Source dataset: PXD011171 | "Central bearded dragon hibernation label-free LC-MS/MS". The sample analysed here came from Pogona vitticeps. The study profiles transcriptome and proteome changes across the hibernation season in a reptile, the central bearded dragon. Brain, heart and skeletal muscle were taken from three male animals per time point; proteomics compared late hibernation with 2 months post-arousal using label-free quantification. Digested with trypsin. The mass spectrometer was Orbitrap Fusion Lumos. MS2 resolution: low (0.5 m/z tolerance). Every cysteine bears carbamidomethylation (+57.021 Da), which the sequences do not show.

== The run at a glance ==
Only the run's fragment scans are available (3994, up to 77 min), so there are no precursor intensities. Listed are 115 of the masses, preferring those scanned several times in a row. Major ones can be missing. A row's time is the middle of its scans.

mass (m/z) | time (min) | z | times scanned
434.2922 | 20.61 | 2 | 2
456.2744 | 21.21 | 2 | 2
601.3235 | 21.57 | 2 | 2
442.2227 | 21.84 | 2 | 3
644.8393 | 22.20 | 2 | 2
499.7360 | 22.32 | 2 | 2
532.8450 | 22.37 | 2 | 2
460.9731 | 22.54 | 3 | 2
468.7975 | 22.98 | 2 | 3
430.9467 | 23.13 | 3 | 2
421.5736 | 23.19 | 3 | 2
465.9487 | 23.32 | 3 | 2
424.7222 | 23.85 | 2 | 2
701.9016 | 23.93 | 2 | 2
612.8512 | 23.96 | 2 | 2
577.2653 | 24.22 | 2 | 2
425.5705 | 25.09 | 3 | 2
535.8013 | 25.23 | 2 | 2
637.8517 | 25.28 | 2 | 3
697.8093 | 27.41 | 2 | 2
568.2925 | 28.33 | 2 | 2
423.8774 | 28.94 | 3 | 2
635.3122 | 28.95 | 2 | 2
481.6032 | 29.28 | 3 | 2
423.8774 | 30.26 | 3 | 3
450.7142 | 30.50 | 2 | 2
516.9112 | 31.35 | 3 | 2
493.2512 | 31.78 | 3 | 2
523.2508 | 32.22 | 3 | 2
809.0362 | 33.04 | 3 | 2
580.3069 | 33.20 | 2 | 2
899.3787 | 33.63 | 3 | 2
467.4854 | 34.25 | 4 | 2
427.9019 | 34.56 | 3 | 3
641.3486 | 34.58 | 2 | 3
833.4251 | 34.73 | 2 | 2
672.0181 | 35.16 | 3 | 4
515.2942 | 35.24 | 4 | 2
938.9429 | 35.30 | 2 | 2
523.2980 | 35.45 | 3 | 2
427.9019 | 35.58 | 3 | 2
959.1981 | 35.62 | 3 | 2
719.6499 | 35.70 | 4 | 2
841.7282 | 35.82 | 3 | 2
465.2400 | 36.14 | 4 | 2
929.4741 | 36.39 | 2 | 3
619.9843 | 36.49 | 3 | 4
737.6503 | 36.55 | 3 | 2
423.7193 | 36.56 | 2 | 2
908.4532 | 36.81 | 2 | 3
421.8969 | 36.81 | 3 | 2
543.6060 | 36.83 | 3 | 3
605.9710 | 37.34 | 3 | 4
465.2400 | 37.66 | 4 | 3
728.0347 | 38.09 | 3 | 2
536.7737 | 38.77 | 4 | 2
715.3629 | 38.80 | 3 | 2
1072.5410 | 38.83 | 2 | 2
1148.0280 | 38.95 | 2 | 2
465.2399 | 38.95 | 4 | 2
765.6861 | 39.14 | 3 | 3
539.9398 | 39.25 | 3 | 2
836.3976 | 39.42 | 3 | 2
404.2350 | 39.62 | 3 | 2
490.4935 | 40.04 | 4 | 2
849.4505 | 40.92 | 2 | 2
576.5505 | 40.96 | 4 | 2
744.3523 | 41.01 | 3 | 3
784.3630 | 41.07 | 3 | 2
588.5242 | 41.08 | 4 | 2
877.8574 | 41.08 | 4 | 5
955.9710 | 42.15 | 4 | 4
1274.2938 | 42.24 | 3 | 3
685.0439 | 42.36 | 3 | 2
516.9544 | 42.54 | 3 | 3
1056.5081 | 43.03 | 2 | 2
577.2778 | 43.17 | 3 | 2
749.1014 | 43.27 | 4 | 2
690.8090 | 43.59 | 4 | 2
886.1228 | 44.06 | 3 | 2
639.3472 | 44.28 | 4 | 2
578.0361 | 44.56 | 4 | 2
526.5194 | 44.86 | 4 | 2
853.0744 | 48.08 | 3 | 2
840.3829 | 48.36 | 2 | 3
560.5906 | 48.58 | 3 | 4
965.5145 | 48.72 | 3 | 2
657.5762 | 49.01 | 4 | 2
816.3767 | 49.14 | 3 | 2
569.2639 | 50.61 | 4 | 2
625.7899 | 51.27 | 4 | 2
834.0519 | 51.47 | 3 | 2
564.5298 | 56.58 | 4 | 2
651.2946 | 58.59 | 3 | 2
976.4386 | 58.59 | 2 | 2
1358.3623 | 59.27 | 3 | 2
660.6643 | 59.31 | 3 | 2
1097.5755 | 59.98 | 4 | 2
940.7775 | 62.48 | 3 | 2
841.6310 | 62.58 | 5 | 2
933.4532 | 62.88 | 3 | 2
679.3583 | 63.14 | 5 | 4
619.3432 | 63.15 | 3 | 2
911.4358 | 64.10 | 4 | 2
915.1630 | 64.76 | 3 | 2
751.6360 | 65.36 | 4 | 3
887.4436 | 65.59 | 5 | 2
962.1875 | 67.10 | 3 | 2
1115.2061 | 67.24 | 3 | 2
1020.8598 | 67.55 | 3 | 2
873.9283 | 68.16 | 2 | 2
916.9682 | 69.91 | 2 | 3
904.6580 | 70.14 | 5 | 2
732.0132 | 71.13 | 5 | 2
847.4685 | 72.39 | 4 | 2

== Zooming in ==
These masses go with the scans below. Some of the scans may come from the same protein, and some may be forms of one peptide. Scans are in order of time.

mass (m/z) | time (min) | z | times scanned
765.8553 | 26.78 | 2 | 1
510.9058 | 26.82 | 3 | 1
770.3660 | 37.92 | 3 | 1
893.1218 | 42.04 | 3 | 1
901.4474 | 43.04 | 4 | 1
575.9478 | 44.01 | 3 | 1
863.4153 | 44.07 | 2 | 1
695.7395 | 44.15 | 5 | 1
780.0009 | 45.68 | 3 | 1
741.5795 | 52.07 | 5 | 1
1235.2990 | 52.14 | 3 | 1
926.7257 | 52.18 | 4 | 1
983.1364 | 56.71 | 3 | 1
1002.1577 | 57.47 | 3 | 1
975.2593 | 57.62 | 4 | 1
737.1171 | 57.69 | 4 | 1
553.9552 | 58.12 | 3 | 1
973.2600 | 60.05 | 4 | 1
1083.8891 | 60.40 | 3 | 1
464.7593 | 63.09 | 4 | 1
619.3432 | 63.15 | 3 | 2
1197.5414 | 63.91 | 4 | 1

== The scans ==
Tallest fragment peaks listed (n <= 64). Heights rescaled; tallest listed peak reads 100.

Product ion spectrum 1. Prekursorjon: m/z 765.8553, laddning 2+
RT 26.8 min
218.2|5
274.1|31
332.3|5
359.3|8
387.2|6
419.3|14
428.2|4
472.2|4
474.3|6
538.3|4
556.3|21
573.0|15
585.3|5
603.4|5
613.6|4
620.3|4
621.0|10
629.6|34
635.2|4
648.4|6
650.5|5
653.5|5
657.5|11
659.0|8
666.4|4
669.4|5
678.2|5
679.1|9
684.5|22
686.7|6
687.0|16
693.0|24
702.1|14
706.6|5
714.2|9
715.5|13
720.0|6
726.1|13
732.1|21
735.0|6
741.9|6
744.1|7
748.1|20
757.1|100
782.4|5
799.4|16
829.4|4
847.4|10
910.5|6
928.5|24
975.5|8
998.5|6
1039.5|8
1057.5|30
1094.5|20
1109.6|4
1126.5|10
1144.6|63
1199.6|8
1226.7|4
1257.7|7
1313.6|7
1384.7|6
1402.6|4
Rank 1: TGDLSEEDKHSNAK (0.99)
From: Plastin-3 (PLS3, A0ABM5EWJ3)
Fragment annotation: y2 = 218.2 | y3 = 332.3 | y4 = 419.3 | y5 = 556.3 | y6 = 684.5 | y7 = 799.4 | y8 = 928.5 | y9 = 1057.5 | y10 = 1144.6 | y10^2+ = 573.0 | y11 = 1257.7 | y11^2+ = 629.6 | y12^2+ = 687.0 | y13^2+ = 715.5 | b3 = 274.1 | b4 = 387.2 | b5 = 474.3 | b6 = 603.4 | b8 = 847.4 | b9 = 975.5 | b11 = 1199.6 | b12 = 1313.6 | b12^2+ = 657.5 | b13 = 1384.7 | b13^2+ = 693.0 | y5-H2O = 538.3 | y6-H2O = 666.4 | y7-NH3 = 782.4 | y8-H2O = 910.5 | y9-H2O = 1039.5 | y10-H2O = 1126.5 | b6-H2O = 585.3 | b7-H2O = 714.2 | b8-H2O = 829.4 | b10-H2O = 1094.5 | a4 = 359.3 | precursor-H2O^2+ = 757.1

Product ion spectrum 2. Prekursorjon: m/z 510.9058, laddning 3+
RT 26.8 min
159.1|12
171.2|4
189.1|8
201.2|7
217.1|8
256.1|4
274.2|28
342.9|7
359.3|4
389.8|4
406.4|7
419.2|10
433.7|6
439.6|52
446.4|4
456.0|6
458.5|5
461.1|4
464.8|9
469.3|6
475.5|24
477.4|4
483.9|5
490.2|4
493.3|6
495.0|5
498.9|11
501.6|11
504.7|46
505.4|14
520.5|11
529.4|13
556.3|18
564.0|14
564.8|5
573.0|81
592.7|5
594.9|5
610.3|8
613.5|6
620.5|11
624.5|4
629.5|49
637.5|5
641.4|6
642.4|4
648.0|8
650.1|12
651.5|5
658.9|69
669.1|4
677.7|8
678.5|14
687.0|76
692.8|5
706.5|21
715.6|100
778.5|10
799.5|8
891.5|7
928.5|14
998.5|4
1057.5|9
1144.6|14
Same neutral mass as scan 1, in a different charge state and at about the same time. Recurring here: scan 1's y7, y8, y9, y10, y10^2+, y11^2+, y12^2+ and y13^2+.
Rank 1: TGDLSEEDKHSNAK (0.99)
From: Plastin-3 (PLS3, A0ABM5EWJ3)
Fragment annotation: y4 = 419.2 | y5 = 556.3 | y6^2+ = 342.9 | y7 = 799.5 | y8 = 928.5 | y8^2+ = 464.8 | y9 = 1057.5 | y9^2+ = 529.4 | y10 = 1144.6 | y10^2+ = 573.0 | y11^2+ = 629.5 | y12^2+ = 687.0 | y13^2+ = 715.6 | b2 = 159.1 | b3 = 274.2 | b13^2+ = 692.8 | y2-NH3 = 201.2 | y9-H2O^2+ = 520.5 | y10-H2O^2+ = 564.0 | y11-H2O^2+ = 620.5 | y13-H2O^2+ = 706.5 | b3-H2O = 256.1

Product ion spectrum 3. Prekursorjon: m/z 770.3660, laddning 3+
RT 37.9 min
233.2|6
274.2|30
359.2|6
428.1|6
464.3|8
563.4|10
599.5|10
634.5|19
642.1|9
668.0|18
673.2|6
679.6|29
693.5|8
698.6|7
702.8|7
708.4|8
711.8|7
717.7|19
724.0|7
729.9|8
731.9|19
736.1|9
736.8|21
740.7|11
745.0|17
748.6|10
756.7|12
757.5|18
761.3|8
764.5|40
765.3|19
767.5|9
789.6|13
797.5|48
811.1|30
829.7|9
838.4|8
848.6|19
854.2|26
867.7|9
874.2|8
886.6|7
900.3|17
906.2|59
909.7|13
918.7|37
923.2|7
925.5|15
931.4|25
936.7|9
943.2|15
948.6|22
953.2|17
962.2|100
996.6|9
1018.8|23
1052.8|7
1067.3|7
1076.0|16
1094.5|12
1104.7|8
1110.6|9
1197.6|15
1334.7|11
Compared with scan 1, this peptide measures about 778.38 Da heavier. The peaks in common include that scan's b3. Moved by the same mass, divided by the ion's charge: scan 1's y2 to 996.6 (y9 here), y3 to 1110.6 (y10 here), y4 to 1197.6 (y11 here), y5 to 1334.7 (y12 here), y10^2+ to 962.2 (y17^2+ here).
Rank 1: TGDLSEEDKHSNAKYAVSMAR (0.99)
From: Plastin-3 (PLS3, A0ABM5EWJ3)
Fragment annotation: y4 = 464.3 | y5 = 563.4 | y6 = 634.5 | y7 = 797.5 | y8 = 925.5 | y9 = 996.6 | y10 = 1110.6 | y11 = 1197.6 | y11^2+ = 599.5 | y12 = 1334.7 | y12^2+ = 668.0 | y13^2+ = 731.9 | y14^2+ = 789.6 | y15^2+ = 854.2 | y16^2+ = 918.7 | y17^2+ = 962.2 | y17^3+ = 642.1 | y18^2+ = 1018.8 | y18^3+ = 679.6 | y19^2+ = 1076.0 | y20^2+ = 1104.7 | b3 = 274.2 | b15^2+ = 838.4 | b16^2+ = 874.2 | y16-H2O^2+ = 909.7 | y17-H2O^2+ = 953.2 | y19-H2O^2+ = 1067.3 | b10-H2O = 1094.5 | precursor-H2O^3+ = 764.5

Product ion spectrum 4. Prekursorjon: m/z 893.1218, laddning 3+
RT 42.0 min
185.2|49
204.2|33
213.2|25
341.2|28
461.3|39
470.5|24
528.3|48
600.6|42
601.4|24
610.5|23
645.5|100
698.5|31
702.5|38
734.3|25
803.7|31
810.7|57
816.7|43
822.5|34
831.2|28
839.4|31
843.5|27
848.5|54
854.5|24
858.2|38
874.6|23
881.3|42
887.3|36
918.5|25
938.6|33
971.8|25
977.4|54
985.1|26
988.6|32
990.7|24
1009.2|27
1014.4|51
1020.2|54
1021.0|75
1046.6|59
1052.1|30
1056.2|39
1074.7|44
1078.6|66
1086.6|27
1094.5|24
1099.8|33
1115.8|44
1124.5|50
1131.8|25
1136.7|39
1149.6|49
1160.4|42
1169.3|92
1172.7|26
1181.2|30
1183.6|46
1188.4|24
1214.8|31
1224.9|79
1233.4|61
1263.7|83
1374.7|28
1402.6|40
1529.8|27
Rank 1: VIQSTDAKTKENVNATENCISAVGK (0.99)
From: Importin-5 (IPO5, A0ABM5FZE3)
Fragment annotation: y2 = 204.2 | y5 = 461.3 | y8 = 848.5 | y9 = 977.4 | y10 = 1078.6 | y11 = 1149.6 | y12 = 1263.7 | y15^2+ = 803.7 | y22^2+ = 1169.3 | y23^2+ = 1233.4 | y23^3+ = 822.5 | b2 = 213.2 | b3 = 341.2 | b8 = 843.5 | b22^2+ = 1188.4 | a2 = 185.2 | precursor-H2O^3+ = 887.3

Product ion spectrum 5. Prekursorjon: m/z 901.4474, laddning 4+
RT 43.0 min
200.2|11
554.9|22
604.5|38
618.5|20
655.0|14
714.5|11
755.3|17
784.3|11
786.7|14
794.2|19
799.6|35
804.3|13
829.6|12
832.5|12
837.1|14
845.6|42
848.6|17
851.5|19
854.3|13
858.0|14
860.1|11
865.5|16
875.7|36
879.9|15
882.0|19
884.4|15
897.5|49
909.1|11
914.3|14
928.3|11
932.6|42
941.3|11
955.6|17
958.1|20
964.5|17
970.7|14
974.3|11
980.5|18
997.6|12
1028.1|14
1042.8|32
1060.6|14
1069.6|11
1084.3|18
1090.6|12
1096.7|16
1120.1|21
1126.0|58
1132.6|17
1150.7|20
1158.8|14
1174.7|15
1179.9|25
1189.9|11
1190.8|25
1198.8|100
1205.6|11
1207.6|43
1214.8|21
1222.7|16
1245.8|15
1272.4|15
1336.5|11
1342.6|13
Rank 1: no peptide assigned

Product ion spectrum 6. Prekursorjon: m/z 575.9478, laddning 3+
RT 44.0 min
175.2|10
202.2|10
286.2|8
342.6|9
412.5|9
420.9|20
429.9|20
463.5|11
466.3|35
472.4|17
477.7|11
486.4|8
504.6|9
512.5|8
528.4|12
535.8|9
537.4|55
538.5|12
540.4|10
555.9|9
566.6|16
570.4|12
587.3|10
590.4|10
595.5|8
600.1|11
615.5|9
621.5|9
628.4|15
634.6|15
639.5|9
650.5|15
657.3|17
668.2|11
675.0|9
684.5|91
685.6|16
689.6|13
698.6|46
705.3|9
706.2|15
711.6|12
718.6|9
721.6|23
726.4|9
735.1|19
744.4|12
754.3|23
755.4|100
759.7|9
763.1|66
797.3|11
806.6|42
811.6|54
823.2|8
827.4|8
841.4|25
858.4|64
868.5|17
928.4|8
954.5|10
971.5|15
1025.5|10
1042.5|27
Rank 1: NSEQRQDIAFAYQR (0.99)
From: Annexin (ANXA2, A0ABM5EYN8)
Fragment annotation: y1 = 175.2 | y3 = 466.3 | y4 = 537.4 | y5 = 684.5 | y6 = 755.4 | y7 = 868.5 | y10^2+ = 634.6 | y11^2+ = 698.6 | y12^2+ = 763.1 | y13^2+ = 806.6 | b2 = 202.2 | b5 = 615.5 | b7 = 858.4 | b7^2+ = 429.9 | b8 = 971.5 | b8^2+ = 486.4 | b9 = 1042.5 | b10^2+ = 595.5 | y2-NH3 = 286.2 | b7-H2O^2+ = 420.9 | y4 M+1 = 538.5 | y5 M+1 = 685.6

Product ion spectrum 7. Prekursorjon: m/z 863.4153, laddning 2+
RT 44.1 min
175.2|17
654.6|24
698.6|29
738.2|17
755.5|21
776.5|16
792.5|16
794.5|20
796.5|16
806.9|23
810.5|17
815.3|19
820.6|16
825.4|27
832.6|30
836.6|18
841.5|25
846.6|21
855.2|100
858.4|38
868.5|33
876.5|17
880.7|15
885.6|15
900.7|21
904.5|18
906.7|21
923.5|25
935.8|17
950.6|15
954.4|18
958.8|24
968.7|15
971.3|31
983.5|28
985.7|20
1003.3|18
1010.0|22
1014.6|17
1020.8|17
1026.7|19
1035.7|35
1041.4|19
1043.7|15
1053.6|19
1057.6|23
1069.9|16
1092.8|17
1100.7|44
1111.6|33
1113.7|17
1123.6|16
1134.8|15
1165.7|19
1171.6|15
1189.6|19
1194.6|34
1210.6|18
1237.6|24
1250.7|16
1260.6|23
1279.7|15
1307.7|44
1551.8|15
Same neutral mass as scan 6, at another charge and at about the same time. Recurring here: that scan's b7, b8, y1, y6, y7 and y11^2+.
Rank 1: NSEQRQDIAFAYQR (0.98)
From: Annexin (ANXA2, A0ABM5EYN8)
Fragment annotation: y1 = 175.2 | y6 = 755.5 | y7 = 868.5 | y8 = 983.5 | y9 = 1111.6 | y11^2+ = 698.6 | b7 = 858.4 | b8 = 971.3 | b10 = 1189.6 | b11 = 1260.6 | b13 = 1551.8 | b13^2+ = 776.5 | b8-NH3 = 954.4 | b10-H2O = 1171.6

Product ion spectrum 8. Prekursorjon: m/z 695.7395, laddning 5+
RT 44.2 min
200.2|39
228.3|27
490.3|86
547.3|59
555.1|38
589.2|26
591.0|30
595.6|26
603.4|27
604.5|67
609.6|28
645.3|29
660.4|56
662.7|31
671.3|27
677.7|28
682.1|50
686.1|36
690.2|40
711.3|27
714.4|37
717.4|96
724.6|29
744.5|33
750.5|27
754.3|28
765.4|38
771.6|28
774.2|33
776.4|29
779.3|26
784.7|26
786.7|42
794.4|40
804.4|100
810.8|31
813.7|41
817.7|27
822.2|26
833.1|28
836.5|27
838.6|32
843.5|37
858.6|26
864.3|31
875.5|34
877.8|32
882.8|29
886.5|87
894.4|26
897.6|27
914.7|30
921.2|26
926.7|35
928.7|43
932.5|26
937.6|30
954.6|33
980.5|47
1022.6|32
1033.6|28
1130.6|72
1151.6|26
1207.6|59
Rank 1: NLSYHVHKEVPGADKYQDFEANQSGGLGGTQK (0.99)
From: Splicing regulator ARVCF isoform X1 (ARVCF, A0ABM5F324)
Fragment annotation: y5 = 490.3 | y6 = 603.4 | y7 = 660.4 | y8 = 717.4 | y9 = 804.4 | y10 = 932.5 | y21^3+ = 724.6 | y24^3+ = 833.1 | y25^3+ = 875.5 | y26^3+ = 921.2 | b2 = 228.3 | b6 = 714.4 | b9^2+ = 555.1 | b10 = 1207.6 | b10^2+ = 604.5 | b15^2+ = 838.6 | a2 = 200.2

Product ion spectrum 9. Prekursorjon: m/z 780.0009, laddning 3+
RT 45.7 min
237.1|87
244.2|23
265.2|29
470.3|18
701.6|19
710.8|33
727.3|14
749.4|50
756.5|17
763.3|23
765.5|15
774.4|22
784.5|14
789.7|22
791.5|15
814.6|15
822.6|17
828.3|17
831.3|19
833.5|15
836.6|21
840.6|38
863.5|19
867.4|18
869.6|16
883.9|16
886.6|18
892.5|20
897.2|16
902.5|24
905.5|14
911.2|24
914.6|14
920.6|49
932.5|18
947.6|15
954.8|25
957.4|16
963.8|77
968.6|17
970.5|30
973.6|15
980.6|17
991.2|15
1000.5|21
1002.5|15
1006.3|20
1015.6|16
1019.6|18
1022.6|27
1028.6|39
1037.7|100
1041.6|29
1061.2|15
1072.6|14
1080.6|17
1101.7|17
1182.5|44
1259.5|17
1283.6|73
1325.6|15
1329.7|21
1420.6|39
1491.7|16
Rank 1: TYFSCTSAHTCTGDGTAMITR (0.99)
From: Succinate dehydrogenase [ubiquinone] flavoprotein subunit, mitochondrial (SDHA, A0A6J0VEE9)
Fragment annotation: y7 = 749.4 | y10 = 1022.6 | y11 = 1182.5 | y12 = 1283.6 | y13 = 1420.6 | y13^2+ = 710.8 | y14 = 1491.7 | y16^2+ = 840.6 | y17^2+ = 920.6 | y18^2+ = 963.8 | y19^2+ = 1037.7 | b2 = 265.2 | y19-H2O^2+ = 1028.6 | a2 = 237.1 | precursor-H2O^3+ = 774.4

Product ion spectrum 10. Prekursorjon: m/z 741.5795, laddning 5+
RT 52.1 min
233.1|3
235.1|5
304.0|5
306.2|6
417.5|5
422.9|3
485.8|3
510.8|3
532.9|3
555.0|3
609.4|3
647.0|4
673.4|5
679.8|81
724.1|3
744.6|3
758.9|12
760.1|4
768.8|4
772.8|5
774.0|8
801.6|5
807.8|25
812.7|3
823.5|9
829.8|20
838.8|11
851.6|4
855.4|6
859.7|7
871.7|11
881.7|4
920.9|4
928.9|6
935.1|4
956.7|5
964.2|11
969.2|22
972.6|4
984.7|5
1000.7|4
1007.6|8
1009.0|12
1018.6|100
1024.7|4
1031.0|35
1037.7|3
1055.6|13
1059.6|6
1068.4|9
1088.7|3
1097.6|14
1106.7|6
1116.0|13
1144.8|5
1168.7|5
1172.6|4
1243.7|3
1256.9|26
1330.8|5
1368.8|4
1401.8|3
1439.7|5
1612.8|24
Rank 1: ACALSIAESCKPGEPVPPVKPNAGEESVANLDKLR (0.90)
From: Succinate dehydrogenase [ubiquinone] flavoprotein subunit, mitochondrial (SDHA, A0A6J0VEE9)
Fragment annotation: y7 = 829.8 | y8 = 928.9 | y10 = 1144.8 | y12 = 1330.8 | y15 = 1612.8 | y17^2+ = 920.9 | y18^2+ = 969.2 | y21^2+ = 1116.0 | y24^3+ = 838.8 | y7-NH3 = 812.7 | y11-NH3 = 1256.9 | y19-H2O^2+ = 1009.0 | y6 or y14^2+ = 758.9

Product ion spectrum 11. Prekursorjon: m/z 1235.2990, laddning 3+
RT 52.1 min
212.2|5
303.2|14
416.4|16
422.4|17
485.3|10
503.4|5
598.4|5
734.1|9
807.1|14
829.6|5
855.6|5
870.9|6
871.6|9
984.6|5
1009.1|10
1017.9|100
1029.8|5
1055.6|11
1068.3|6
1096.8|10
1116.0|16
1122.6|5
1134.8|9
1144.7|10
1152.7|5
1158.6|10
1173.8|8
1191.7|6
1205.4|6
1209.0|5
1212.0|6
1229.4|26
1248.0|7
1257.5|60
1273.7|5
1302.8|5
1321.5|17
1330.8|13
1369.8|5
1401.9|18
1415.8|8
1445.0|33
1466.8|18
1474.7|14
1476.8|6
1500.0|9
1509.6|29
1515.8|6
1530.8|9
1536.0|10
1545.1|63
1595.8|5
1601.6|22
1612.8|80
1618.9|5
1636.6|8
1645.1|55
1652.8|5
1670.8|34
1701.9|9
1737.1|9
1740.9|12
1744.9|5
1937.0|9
The same neutral mass as scan 10, at another charge and at about the same time. Shared peaks include scan 10's y7, y10, y12, y15 and y21^2+.
Rank 1: ACALSIAESCKPGEPVPPVKPNAGEESVANLDKLR (0.99)
From: Succinate dehydrogenase [ubiquinone] flavoprotein subunit, mitochondrial (SDHA, A0A6J0VEE9)
Fragment annotation: y3 = 416.4 | y7 = 829.6 | y10 = 1144.7 | y11 = 1273.7 | y12 = 1330.8 | y13 = 1401.9 | y14 = 1515.8 | y15 = 1612.8 | y15^2+ = 807.1 | y16 = 1740.9 | y16^2+ = 870.9 | y18 = 1937.0 | y19^2+ = 1017.9 | y21^2+ = 1116.0 | y23^2+ = 1209.0 | y24^2+ = 1257.5 | y25^2+ = 1321.5 | y27^2+ = 1445.0 | y28^2+ = 1509.6 | y29^2+ = 1545.1 | y30^2+ = 1601.6 | y30^3+ = 1068.3 | y32^2+ = 1701.9 | y32^3+ = 1134.8 | y33^2+ = 1737.1 | y33^3+ = 1158.6 | y34^3+ = 1212.0 | b3 = 303.2 | b5 = 503.4 | b11 = 1191.7 | b14 = 1474.7 | b16 = 1670.8 | b30^2+ = 1530.8 | y15-NH3 = 1595.8 | y29-H2O^2+ = 1536.0 | b5-H2O = 485.3 | b6-H2O = 598.4 | b16-H2O = 1652.8 | y31^2+ or b32^2+ = 1645.1 | precursor-H2O^3+ = 1229.4

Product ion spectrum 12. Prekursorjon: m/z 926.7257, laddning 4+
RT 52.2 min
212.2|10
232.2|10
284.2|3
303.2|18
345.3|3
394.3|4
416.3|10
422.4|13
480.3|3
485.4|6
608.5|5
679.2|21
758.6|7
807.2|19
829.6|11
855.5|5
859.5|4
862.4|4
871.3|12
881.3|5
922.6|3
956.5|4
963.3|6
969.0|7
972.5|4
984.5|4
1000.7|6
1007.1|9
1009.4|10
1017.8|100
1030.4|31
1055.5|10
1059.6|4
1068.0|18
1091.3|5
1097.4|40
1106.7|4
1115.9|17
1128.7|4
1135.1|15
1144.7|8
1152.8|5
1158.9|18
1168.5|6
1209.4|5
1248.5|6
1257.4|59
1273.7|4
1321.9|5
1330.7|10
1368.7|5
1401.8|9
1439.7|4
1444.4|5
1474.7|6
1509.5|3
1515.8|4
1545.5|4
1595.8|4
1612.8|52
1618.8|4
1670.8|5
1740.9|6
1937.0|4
Same neutral mass as scan 11, at another charge and at about the same time. The peaks in common include that scan's y16^2+, y18, y19^2+, y21^2+, y24^2+, y28^2+, y30^3+ and y32^3+.
Rank 1: ACALSIAESCKPGEPVPPVKPNAGEESVANLDKLR (0.99)
From: Succinate dehydrogenase [ubiquinone] flavoprotein subunit, mitochondrial (SDHA, A0A6J0VEE9)
Fragment annotation: y3 = 416.3 | y7 = 829.6 | y10 = 1144.7 | y11 = 1273.7 | y12 = 1330.7 | y13 = 1401.8 | y14 = 1515.8 | y15 = 1612.8 | y15^2+ = 807.2 | y16 = 1740.9 | y16^2+ = 871.3 | y18 = 1937.0 | y18^2+ = 969.0 | y19^2+ = 1017.8 | y19^3+ = 679.2 | y21^2+ = 1115.9 | y24^2+ = 1257.4 | y25^3+ = 881.3 | y28^2+ = 1509.5 | y29^3+ = 1030.4 | y30^3+ = 1068.0 | y32^3+ = 1135.1 | b2 = 232.2 | b3 = 303.2 | b14 = 1474.7 | b16 = 1670.8 | y15-NH3 = 1595.8 | y19-NH3^2+ = 1009.4 | y21-H2O^2+ = 1106.7 | b5-H2O = 485.4

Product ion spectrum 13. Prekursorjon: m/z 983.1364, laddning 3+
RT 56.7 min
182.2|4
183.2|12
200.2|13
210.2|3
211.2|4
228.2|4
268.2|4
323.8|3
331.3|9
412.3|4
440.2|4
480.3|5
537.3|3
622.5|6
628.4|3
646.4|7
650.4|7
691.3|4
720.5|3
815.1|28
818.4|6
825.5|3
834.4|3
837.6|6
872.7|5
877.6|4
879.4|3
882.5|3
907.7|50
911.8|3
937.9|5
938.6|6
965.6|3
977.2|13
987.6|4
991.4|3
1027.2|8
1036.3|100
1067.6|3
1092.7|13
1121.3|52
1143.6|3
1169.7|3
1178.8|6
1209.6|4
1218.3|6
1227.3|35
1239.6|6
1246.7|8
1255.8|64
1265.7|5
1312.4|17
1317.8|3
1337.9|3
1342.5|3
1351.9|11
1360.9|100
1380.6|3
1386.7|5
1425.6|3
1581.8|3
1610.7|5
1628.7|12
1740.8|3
Rank 1: QVPLGPDGLPVMDGSSPMGSYTDSIDRR (0.98)
From: Splicing regulator ARVCF isoform X1 (ARVCF, A0ABM5F324)
Fragment annotation: y2 = 331.3 | y5 = 646.4 | y5^2+ = 323.8 | y10 = 1169.7 | y15 = 1628.7 | y15^2+ = 815.1 | y16^2+ = 872.7 | y17^2+ = 937.9 | y18^2+ = 987.6 | y19^2+ = 1036.3 | y20^2+ = 1092.7 | y21^2+ = 1121.3 | y22^2+ = 1178.8 | y23^2+ = 1227.3 | y24^2+ = 1255.8 | y24^3+ = 837.6 | y25^2+ = 1312.4 | y26^2+ = 1360.9 | y26^3+ = 907.7 | b2 = 228.2 | b9 = 877.6 | y5-H2O = 628.4 | y12-NH3 = 1380.6 | y19-H2O^2+ = 1027.2 | y24-H2O^2+ = 1246.7 | y26-H2O^2+ = 1351.9 | b2-H2O = 210.2 | b2-NH3 = 211.2 | a2 = 200.2 | precursor-H2O^3+ = 977.2

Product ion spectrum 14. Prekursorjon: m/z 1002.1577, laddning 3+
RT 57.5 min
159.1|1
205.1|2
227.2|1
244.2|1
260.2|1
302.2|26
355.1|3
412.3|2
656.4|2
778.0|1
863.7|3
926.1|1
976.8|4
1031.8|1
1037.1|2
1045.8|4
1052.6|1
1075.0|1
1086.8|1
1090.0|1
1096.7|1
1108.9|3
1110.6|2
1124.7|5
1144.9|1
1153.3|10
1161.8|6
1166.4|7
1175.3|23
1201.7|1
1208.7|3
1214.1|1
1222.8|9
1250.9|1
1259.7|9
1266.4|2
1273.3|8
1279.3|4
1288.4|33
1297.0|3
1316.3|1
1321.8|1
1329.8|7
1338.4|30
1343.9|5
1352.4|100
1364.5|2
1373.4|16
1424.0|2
Rank 1: SATPMPESERLWLARPEPQATPEQPW (0.90)
From: Large ribosomal subunit protein bL9m (MRPL9, A0A6J0U286)
Fragment annotation: y1 = 205.1 | y2 = 302.2 | y5 = 656.4 | y23^2+ = 1373.4 | b3 = 260.2 | b15^2+ = 863.7 | b17^2+ = 976.8 | b20^2+ = 1124.7 | b21^2+ = 1175.3 | b23^2+ = 1288.4 | b24^2+ = 1352.4 | b21-H2O^2+ = 1166.4 | b23-H2O^2+ = 1279.3

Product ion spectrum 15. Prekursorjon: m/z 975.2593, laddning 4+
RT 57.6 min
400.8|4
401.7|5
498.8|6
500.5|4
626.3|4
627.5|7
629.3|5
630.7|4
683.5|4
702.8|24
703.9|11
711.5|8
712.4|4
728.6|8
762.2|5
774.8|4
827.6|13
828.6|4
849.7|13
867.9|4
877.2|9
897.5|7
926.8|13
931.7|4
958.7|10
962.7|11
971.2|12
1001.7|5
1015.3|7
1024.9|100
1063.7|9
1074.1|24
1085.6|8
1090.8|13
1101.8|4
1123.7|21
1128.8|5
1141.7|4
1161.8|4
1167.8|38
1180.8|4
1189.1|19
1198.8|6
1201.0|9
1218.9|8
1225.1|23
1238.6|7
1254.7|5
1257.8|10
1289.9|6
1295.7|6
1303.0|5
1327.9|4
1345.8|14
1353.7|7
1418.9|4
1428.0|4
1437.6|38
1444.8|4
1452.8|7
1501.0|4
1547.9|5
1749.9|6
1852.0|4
Rank 1: no reliable match

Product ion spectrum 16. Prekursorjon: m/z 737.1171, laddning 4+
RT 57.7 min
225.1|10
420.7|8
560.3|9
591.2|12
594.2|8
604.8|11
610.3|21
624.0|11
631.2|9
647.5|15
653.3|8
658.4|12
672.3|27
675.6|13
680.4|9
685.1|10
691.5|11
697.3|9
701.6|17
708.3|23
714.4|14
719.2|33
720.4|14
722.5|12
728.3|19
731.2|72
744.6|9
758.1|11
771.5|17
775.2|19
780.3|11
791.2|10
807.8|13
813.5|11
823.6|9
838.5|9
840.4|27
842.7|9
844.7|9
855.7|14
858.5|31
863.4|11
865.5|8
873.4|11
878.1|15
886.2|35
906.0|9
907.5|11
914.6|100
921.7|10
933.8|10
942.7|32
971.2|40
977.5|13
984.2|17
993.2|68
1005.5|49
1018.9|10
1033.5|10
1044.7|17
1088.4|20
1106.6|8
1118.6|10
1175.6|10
Rank 1: RLASEDVSFIGPDMHAIQAMGDKIESK (0.99)
From: Propionyl-CoA carboxylase alpha chain, mitochondrial (PCCA, A0ABM5FZB9)
Fragment annotation: y6 = 719.2 | y8 = 907.5 | y10 = 1106.6 | y13^2+ = 714.4 | y14^2+ = 780.3 | y16^2+ = 886.2 | y16^3+ = 591.2 | y17^2+ = 914.6 | y18^2+ = 971.2 | y19^2+ = 1044.7 | b6 = 672.3 | b7 = 771.5 | b8 = 858.5 | b9 = 1005.5 | b10 = 1118.6 | b11 = 1175.6 | y17^3+ or y11^2+ = 610.3 | b8-H2O or y23^3+ = 840.4 | y6 M+1 = 720.4

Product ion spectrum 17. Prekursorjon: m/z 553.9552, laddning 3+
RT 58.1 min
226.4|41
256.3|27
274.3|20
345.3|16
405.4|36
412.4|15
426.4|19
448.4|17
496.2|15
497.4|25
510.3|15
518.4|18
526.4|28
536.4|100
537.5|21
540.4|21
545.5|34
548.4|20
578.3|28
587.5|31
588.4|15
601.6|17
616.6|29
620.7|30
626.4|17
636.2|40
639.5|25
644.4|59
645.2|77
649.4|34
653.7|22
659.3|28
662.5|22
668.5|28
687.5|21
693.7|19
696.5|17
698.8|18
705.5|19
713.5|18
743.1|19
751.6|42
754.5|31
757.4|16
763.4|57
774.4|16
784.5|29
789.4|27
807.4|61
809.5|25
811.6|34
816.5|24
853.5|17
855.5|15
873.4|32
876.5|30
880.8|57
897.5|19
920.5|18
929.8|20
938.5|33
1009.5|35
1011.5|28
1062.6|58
Rank 1: GTDVPKWINIMTER (0.99)
From: Annexin (ANXA2, A0ABM5EYN8)
Fragment annotation: y3 = 405.4 | y4 = 536.4 | y5 = 649.4 | y6 = 763.4 | y7 = 876.5 | y8 = 1062.6 | y10^2+ = 644.4 | y12^2+ = 751.6 | b3 = 274.3 | b7 = 784.5 | b8 = 897.5 | b9 = 1011.5 | b9-H2O^2+ = 497.4 | y4 M+1 = 537.5

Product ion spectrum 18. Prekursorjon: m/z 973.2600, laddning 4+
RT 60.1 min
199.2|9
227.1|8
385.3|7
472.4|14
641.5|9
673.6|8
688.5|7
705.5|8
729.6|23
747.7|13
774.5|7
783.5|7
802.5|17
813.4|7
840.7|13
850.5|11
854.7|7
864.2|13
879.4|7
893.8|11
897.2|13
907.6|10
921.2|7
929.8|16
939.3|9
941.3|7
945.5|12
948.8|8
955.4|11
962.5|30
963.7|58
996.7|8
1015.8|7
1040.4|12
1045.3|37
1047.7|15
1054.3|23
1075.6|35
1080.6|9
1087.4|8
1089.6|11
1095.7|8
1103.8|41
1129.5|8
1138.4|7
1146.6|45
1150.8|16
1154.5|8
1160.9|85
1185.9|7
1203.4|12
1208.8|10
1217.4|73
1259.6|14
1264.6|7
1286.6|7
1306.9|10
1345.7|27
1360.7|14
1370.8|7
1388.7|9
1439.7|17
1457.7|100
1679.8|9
Rank 1: LLVVTDPRADHQPLTEASYVNIPTIALCNTDSPLR (0.99)
From: Small ribosomal subunit protein uS2 (RPSA, A0A6J0VBM6)
Fragment annotation: y3 = 385.3 | y4 = 472.4 | y6 = 688.5 | y7 = 802.5 | y8 = 962.5 | y9 = 1075.6 | y10 = 1146.6 | y11 = 1259.6 | y12 = 1360.7 | y13 = 1457.7 | y13^2+ = 729.6 | b2 = 227.1 | b6 = 641.5 | b10 = 1080.6 | b12 = 1345.7 | b12^2+ = 673.6 | b16^2+ = 893.8 | b19^2+ = 1054.3 | b20^2+ = 1103.8 | b21^2+ = 1160.9 | b22^2+ = 1217.4 | b26^3+ = 939.3 | y8-NH3 = 945.5 | y10-NH3 = 1129.5 | y13-H2O = 1439.7 | b18-H2O^2+ = 963.7 | b19-H2O^2+ = 1045.3 | a2 = 199.2

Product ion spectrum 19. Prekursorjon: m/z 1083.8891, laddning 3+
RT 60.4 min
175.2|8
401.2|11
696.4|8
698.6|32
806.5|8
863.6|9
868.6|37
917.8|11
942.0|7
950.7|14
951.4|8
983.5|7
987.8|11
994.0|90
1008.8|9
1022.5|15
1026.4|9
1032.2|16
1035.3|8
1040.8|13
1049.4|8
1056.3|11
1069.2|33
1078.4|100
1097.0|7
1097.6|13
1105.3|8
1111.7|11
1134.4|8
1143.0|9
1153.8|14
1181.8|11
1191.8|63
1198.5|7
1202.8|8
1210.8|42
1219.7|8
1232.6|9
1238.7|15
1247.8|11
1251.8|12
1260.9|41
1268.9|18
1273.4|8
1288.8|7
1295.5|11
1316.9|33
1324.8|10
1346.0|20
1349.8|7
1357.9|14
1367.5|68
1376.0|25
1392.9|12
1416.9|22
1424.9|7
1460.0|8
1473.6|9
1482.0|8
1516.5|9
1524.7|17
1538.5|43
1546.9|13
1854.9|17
Relative to scan 6, the neutral mass is about 1523.82 Da heavier. The peaks in common include scan 6's y1, y7, y11^2+ and y13^2+. Shifted by that mass, divided by the ion's charge: that scan's b7^2+ to 1191.8 (b21^2+ here).
Rank 1: GVDEVTIVNILTNRNSEQRQDIAFAYQR (0.99)
From: Annexin (ANXA2, A0ABM5EYN8)
Fragment annotation: y1 = 175.2 | y7 = 868.6 | y8 = 983.5 | y9 = 1111.7 | y11^2+ = 698.6 | y12 = 1524.7 | y13^2+ = 806.5 | y17^2+ = 1049.4 | y18^2+ = 1105.3 | y21^2+ = 1268.9 | y23^2+ = 1376.0 | y23^3+ = 917.8 | y24^3+ = 950.7 | y25^3+ = 994.0 | y26^3+ = 1032.2 | b4 = 401.2 | b17 = 1854.9 | b20^2+ = 1134.4 | b21^2+ = 1191.8 | b25^2+ = 1392.9 | b27^2+ = 1538.5 | b7-H2O = 696.4 | b10-H2O = 1022.5 | y14^2+ or b16^2+ = 863.6 | b10 or y17-NH3^2+ = 1040.8

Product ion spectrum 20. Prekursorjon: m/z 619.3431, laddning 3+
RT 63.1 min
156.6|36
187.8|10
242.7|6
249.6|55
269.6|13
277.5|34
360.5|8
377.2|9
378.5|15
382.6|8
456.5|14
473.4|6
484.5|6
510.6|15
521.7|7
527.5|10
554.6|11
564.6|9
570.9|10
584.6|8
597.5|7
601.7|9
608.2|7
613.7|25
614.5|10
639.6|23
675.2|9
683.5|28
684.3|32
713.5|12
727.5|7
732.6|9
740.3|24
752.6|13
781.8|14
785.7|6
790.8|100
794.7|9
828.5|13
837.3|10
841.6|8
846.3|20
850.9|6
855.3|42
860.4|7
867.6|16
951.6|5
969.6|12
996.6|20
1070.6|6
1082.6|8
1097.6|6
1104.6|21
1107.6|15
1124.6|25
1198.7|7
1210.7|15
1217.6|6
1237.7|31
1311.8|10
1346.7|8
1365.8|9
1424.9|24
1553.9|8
Rank 1: FETIKIQEDIEKLLH (0.99)
From: Glutathione peroxidase (GPX1, A0A6J0T952)
Fragment annotation: y3 = 382.6 | y4 = 510.6 | y5 = 639.6 | y6 = 752.6 | y6^2+ = 377.2 | y7 = 867.6 | y8 = 996.6 | y9 = 1124.6 | y10 = 1237.7 | y11 = 1365.8 | y11^2+ = 683.5 | y12^2+ = 740.3 | y13^2+ = 790.8 | y13^3+ = 527.5 | y14^2+ = 855.3 | b3 = 378.5 | b6 = 732.6 | b7 = 860.4 | b9 = 1104.6 | b10 = 1217.6 | b11 = 1346.7 | b13^2+ = 794.7 | y9-NH3 = 1107.6 | y14-H2O^2+ = 846.3 | b4-H2O = 473.4 | b13-H2O^2+ = 785.7 | precursor-H2O^3+ = 613.7

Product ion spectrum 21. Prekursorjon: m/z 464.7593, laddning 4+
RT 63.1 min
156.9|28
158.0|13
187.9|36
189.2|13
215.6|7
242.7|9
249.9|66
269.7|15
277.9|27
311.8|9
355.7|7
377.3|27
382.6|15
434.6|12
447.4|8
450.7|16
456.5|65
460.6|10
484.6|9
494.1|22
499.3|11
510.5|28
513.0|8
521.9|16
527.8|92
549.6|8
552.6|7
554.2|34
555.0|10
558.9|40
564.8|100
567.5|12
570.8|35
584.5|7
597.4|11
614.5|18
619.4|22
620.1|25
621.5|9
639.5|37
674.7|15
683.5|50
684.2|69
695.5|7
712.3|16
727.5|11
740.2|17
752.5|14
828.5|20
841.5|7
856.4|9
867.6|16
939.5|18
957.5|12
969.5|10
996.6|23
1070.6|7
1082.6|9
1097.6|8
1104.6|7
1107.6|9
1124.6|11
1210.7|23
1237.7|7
Same neutral mass as scan 20, in a different charge state and at about the same time. Recurring here: scan 20's y6, y7, y8, y9, y10, y11^2+, y12^2+ and y13^3+.
Rank 1: FETIKIQEDIEKLLH (0.99)
From: Glutathione peroxidase (GPX1, A0A6J0T952)
Fragment annotation: y3 = 382.6 | y4 = 510.5 | y5 = 639.5 | y6 = 752.5 | y7 = 867.6 | y7^2+ = 434.6 | y8 = 996.6 | y9 = 1124.6 | y10 = 1237.7 | y11^2+ = 683.5 | y12^2+ = 740.2 | y12^3+ = 494.1 | y13^3+ = 527.8 | b9 = 1104.6 | y5-H2O = 621.5 | b5 or y10^2+ = 619.4 | precursor-H2O^4+ = 460.6

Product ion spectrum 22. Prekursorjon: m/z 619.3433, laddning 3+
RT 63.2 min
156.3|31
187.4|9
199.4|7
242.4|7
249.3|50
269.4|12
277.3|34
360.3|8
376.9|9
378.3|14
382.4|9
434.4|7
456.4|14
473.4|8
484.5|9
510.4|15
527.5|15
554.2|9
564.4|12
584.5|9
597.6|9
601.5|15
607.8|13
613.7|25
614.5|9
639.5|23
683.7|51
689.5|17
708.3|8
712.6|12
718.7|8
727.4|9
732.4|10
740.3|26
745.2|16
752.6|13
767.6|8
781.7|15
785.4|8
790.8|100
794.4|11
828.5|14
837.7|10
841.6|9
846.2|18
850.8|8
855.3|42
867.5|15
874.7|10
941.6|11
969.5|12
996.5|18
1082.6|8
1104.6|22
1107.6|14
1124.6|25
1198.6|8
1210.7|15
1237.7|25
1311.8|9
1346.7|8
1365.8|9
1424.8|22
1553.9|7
The same neutral mass as scan 21, at another charge and at about the same time. The peaks in common include scan 21's y7, y7^2+, y8, y9, y10, y11^2+, y12^2+ and y13^3+.
Rank 1: FETIKIQEDIEKLLH (0.99)
From: Glutathione peroxidase (GPX1, A0A6J0T952)
Fragment annotation: y1 = 156.3 | y2 = 269.4 | y3 = 382.4 | y4 = 510.4 | y5 = 639.5 | y6 = 752.6 | y6^2+ = 376.9 | y7 = 867.5 | y7^2+ = 434.4 | y8 = 996.5 | y9 = 1124.6 | y10 = 1237.7 | y11 = 1365.8 | y11^2+ = 683.7 | y12^2+ = 740.3 | y13^2+ = 790.8 | y13^3+ = 527.5 | y14^2+ = 855.3 | b2 = 277.3 | b3 = 378.3 | b6 = 732.4 | b9 = 1104.6 | b11 = 1346.7 | b13^2+ = 794.4 | y9-NH3 = 1107.6 | y13-H2O^2+ = 781.7 | y14-H2O^2+ = 846.2 | b3-H2O = 360.3 | b4-H2O = 473.4 | b13-H2O^2+ = 785.4 | a2 = 249.3 | precursor-H2O^3+ = 613.7

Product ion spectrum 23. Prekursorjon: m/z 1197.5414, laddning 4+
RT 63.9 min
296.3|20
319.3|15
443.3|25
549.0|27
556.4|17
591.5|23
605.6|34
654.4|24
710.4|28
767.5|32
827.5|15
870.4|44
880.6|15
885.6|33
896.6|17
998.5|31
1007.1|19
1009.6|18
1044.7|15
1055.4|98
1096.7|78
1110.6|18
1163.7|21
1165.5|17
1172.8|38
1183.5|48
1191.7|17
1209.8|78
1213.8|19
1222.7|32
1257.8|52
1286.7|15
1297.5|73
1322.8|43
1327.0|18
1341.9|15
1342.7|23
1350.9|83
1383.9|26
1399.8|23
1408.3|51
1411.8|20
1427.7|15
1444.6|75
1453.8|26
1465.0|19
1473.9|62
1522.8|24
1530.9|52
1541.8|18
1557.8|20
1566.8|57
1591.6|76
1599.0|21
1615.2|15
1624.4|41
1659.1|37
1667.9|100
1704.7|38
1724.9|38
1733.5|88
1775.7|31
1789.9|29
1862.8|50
Rank 1: unidentified

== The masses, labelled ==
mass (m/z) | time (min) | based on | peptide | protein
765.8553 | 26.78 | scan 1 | TGDLSEEDKHSNAK | PLS3
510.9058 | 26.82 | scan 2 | TGDLSEEDKHSNAK | PLS3
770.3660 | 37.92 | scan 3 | TGDLSEEDKHSNAKYAVSMAR | PLS3
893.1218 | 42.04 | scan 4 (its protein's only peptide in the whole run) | VIQSTDAKTKENVNATENCISAVGK | IPO5 (rests on one peptide)
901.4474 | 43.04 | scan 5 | unassigned | -
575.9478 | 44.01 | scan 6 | NSEQRQDIAFAYQR | ANXA2
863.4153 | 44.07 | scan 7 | NSEQRQDIAFAYQR | ANXA2
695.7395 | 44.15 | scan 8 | NLSYHVHKEVPGADKYQDFEANQSGGLGGTQK | ARVCF
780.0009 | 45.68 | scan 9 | TYFSCTSAHTCTGDGTAMITR | SDHA
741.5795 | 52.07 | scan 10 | ACALSIAESCKPGEPVPPVKPNAGEESVANLDKLR | SDHA
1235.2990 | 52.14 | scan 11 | ACALSIAESCKPGEPVPPVKPNAGEESVANLDKLR | SDHA
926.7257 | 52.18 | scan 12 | ACALSIAESCKPGEPVPPVKPNAGEESVANLDKLR | SDHA
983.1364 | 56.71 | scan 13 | QVPLGPDGLPVMDGSSPMGSYTDSIDRR | ARVCF
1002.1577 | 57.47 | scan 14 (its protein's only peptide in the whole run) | SATPMPESERLWLARPEPQATPEQPW | MRPL9 (rests on one peptide)
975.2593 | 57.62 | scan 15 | unassigned | -
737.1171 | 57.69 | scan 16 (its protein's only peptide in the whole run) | RLASEDVSFIGPDMHAIQAMGDKIESK | PCCA (rests on one peptide)
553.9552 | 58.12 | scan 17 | GTDVPKWINIMTER | ANXA2
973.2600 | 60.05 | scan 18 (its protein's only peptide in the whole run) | LLVVTDPRADHQPLTEASYVNIPTIALCNTDSPLR | RPSA (rests on one peptide)
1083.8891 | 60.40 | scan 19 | GVDEVTIVNILTNRNSEQRQDIAFAYQR | ANXA2
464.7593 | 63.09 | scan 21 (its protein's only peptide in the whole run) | FETIKIQEDIEKLLH | GPX1 (rests on one peptide)
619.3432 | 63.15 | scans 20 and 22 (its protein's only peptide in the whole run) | FETIKIQEDIEKLLH | GPX1 (rests on one peptide)
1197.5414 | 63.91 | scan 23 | unassigned | -

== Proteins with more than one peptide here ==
- Scans 1, 2 and 3: 2 peptides of Plastin-3 (PLS3, A0ABM5EWJ3). These scans cover residues 572-592 of its 628 residues.
- Scans 6, 7, 17 and 19: 3 peptides of Annexin (ANXA2, A0ABM5EYN8). These scans cover residues 50-77 and 207-220 of its 339 residues.
- Scans 8 and 13: 2 peptides of Splicing regulator ARVCF isoform X1 (ARVCF, A0ABM5F324). These scans cover residues 140-167 and 606-637 of its 1029 residues.
- Scans 9, 10, 11 and 12: 2 peptides of Succinate dehydrogenase [ubiquinone] flavoprotein subunit, mitochondrial (SDHA, A0A6J0VEE9). These scans cover residues 259-279 and 463-497 of its 661 residues.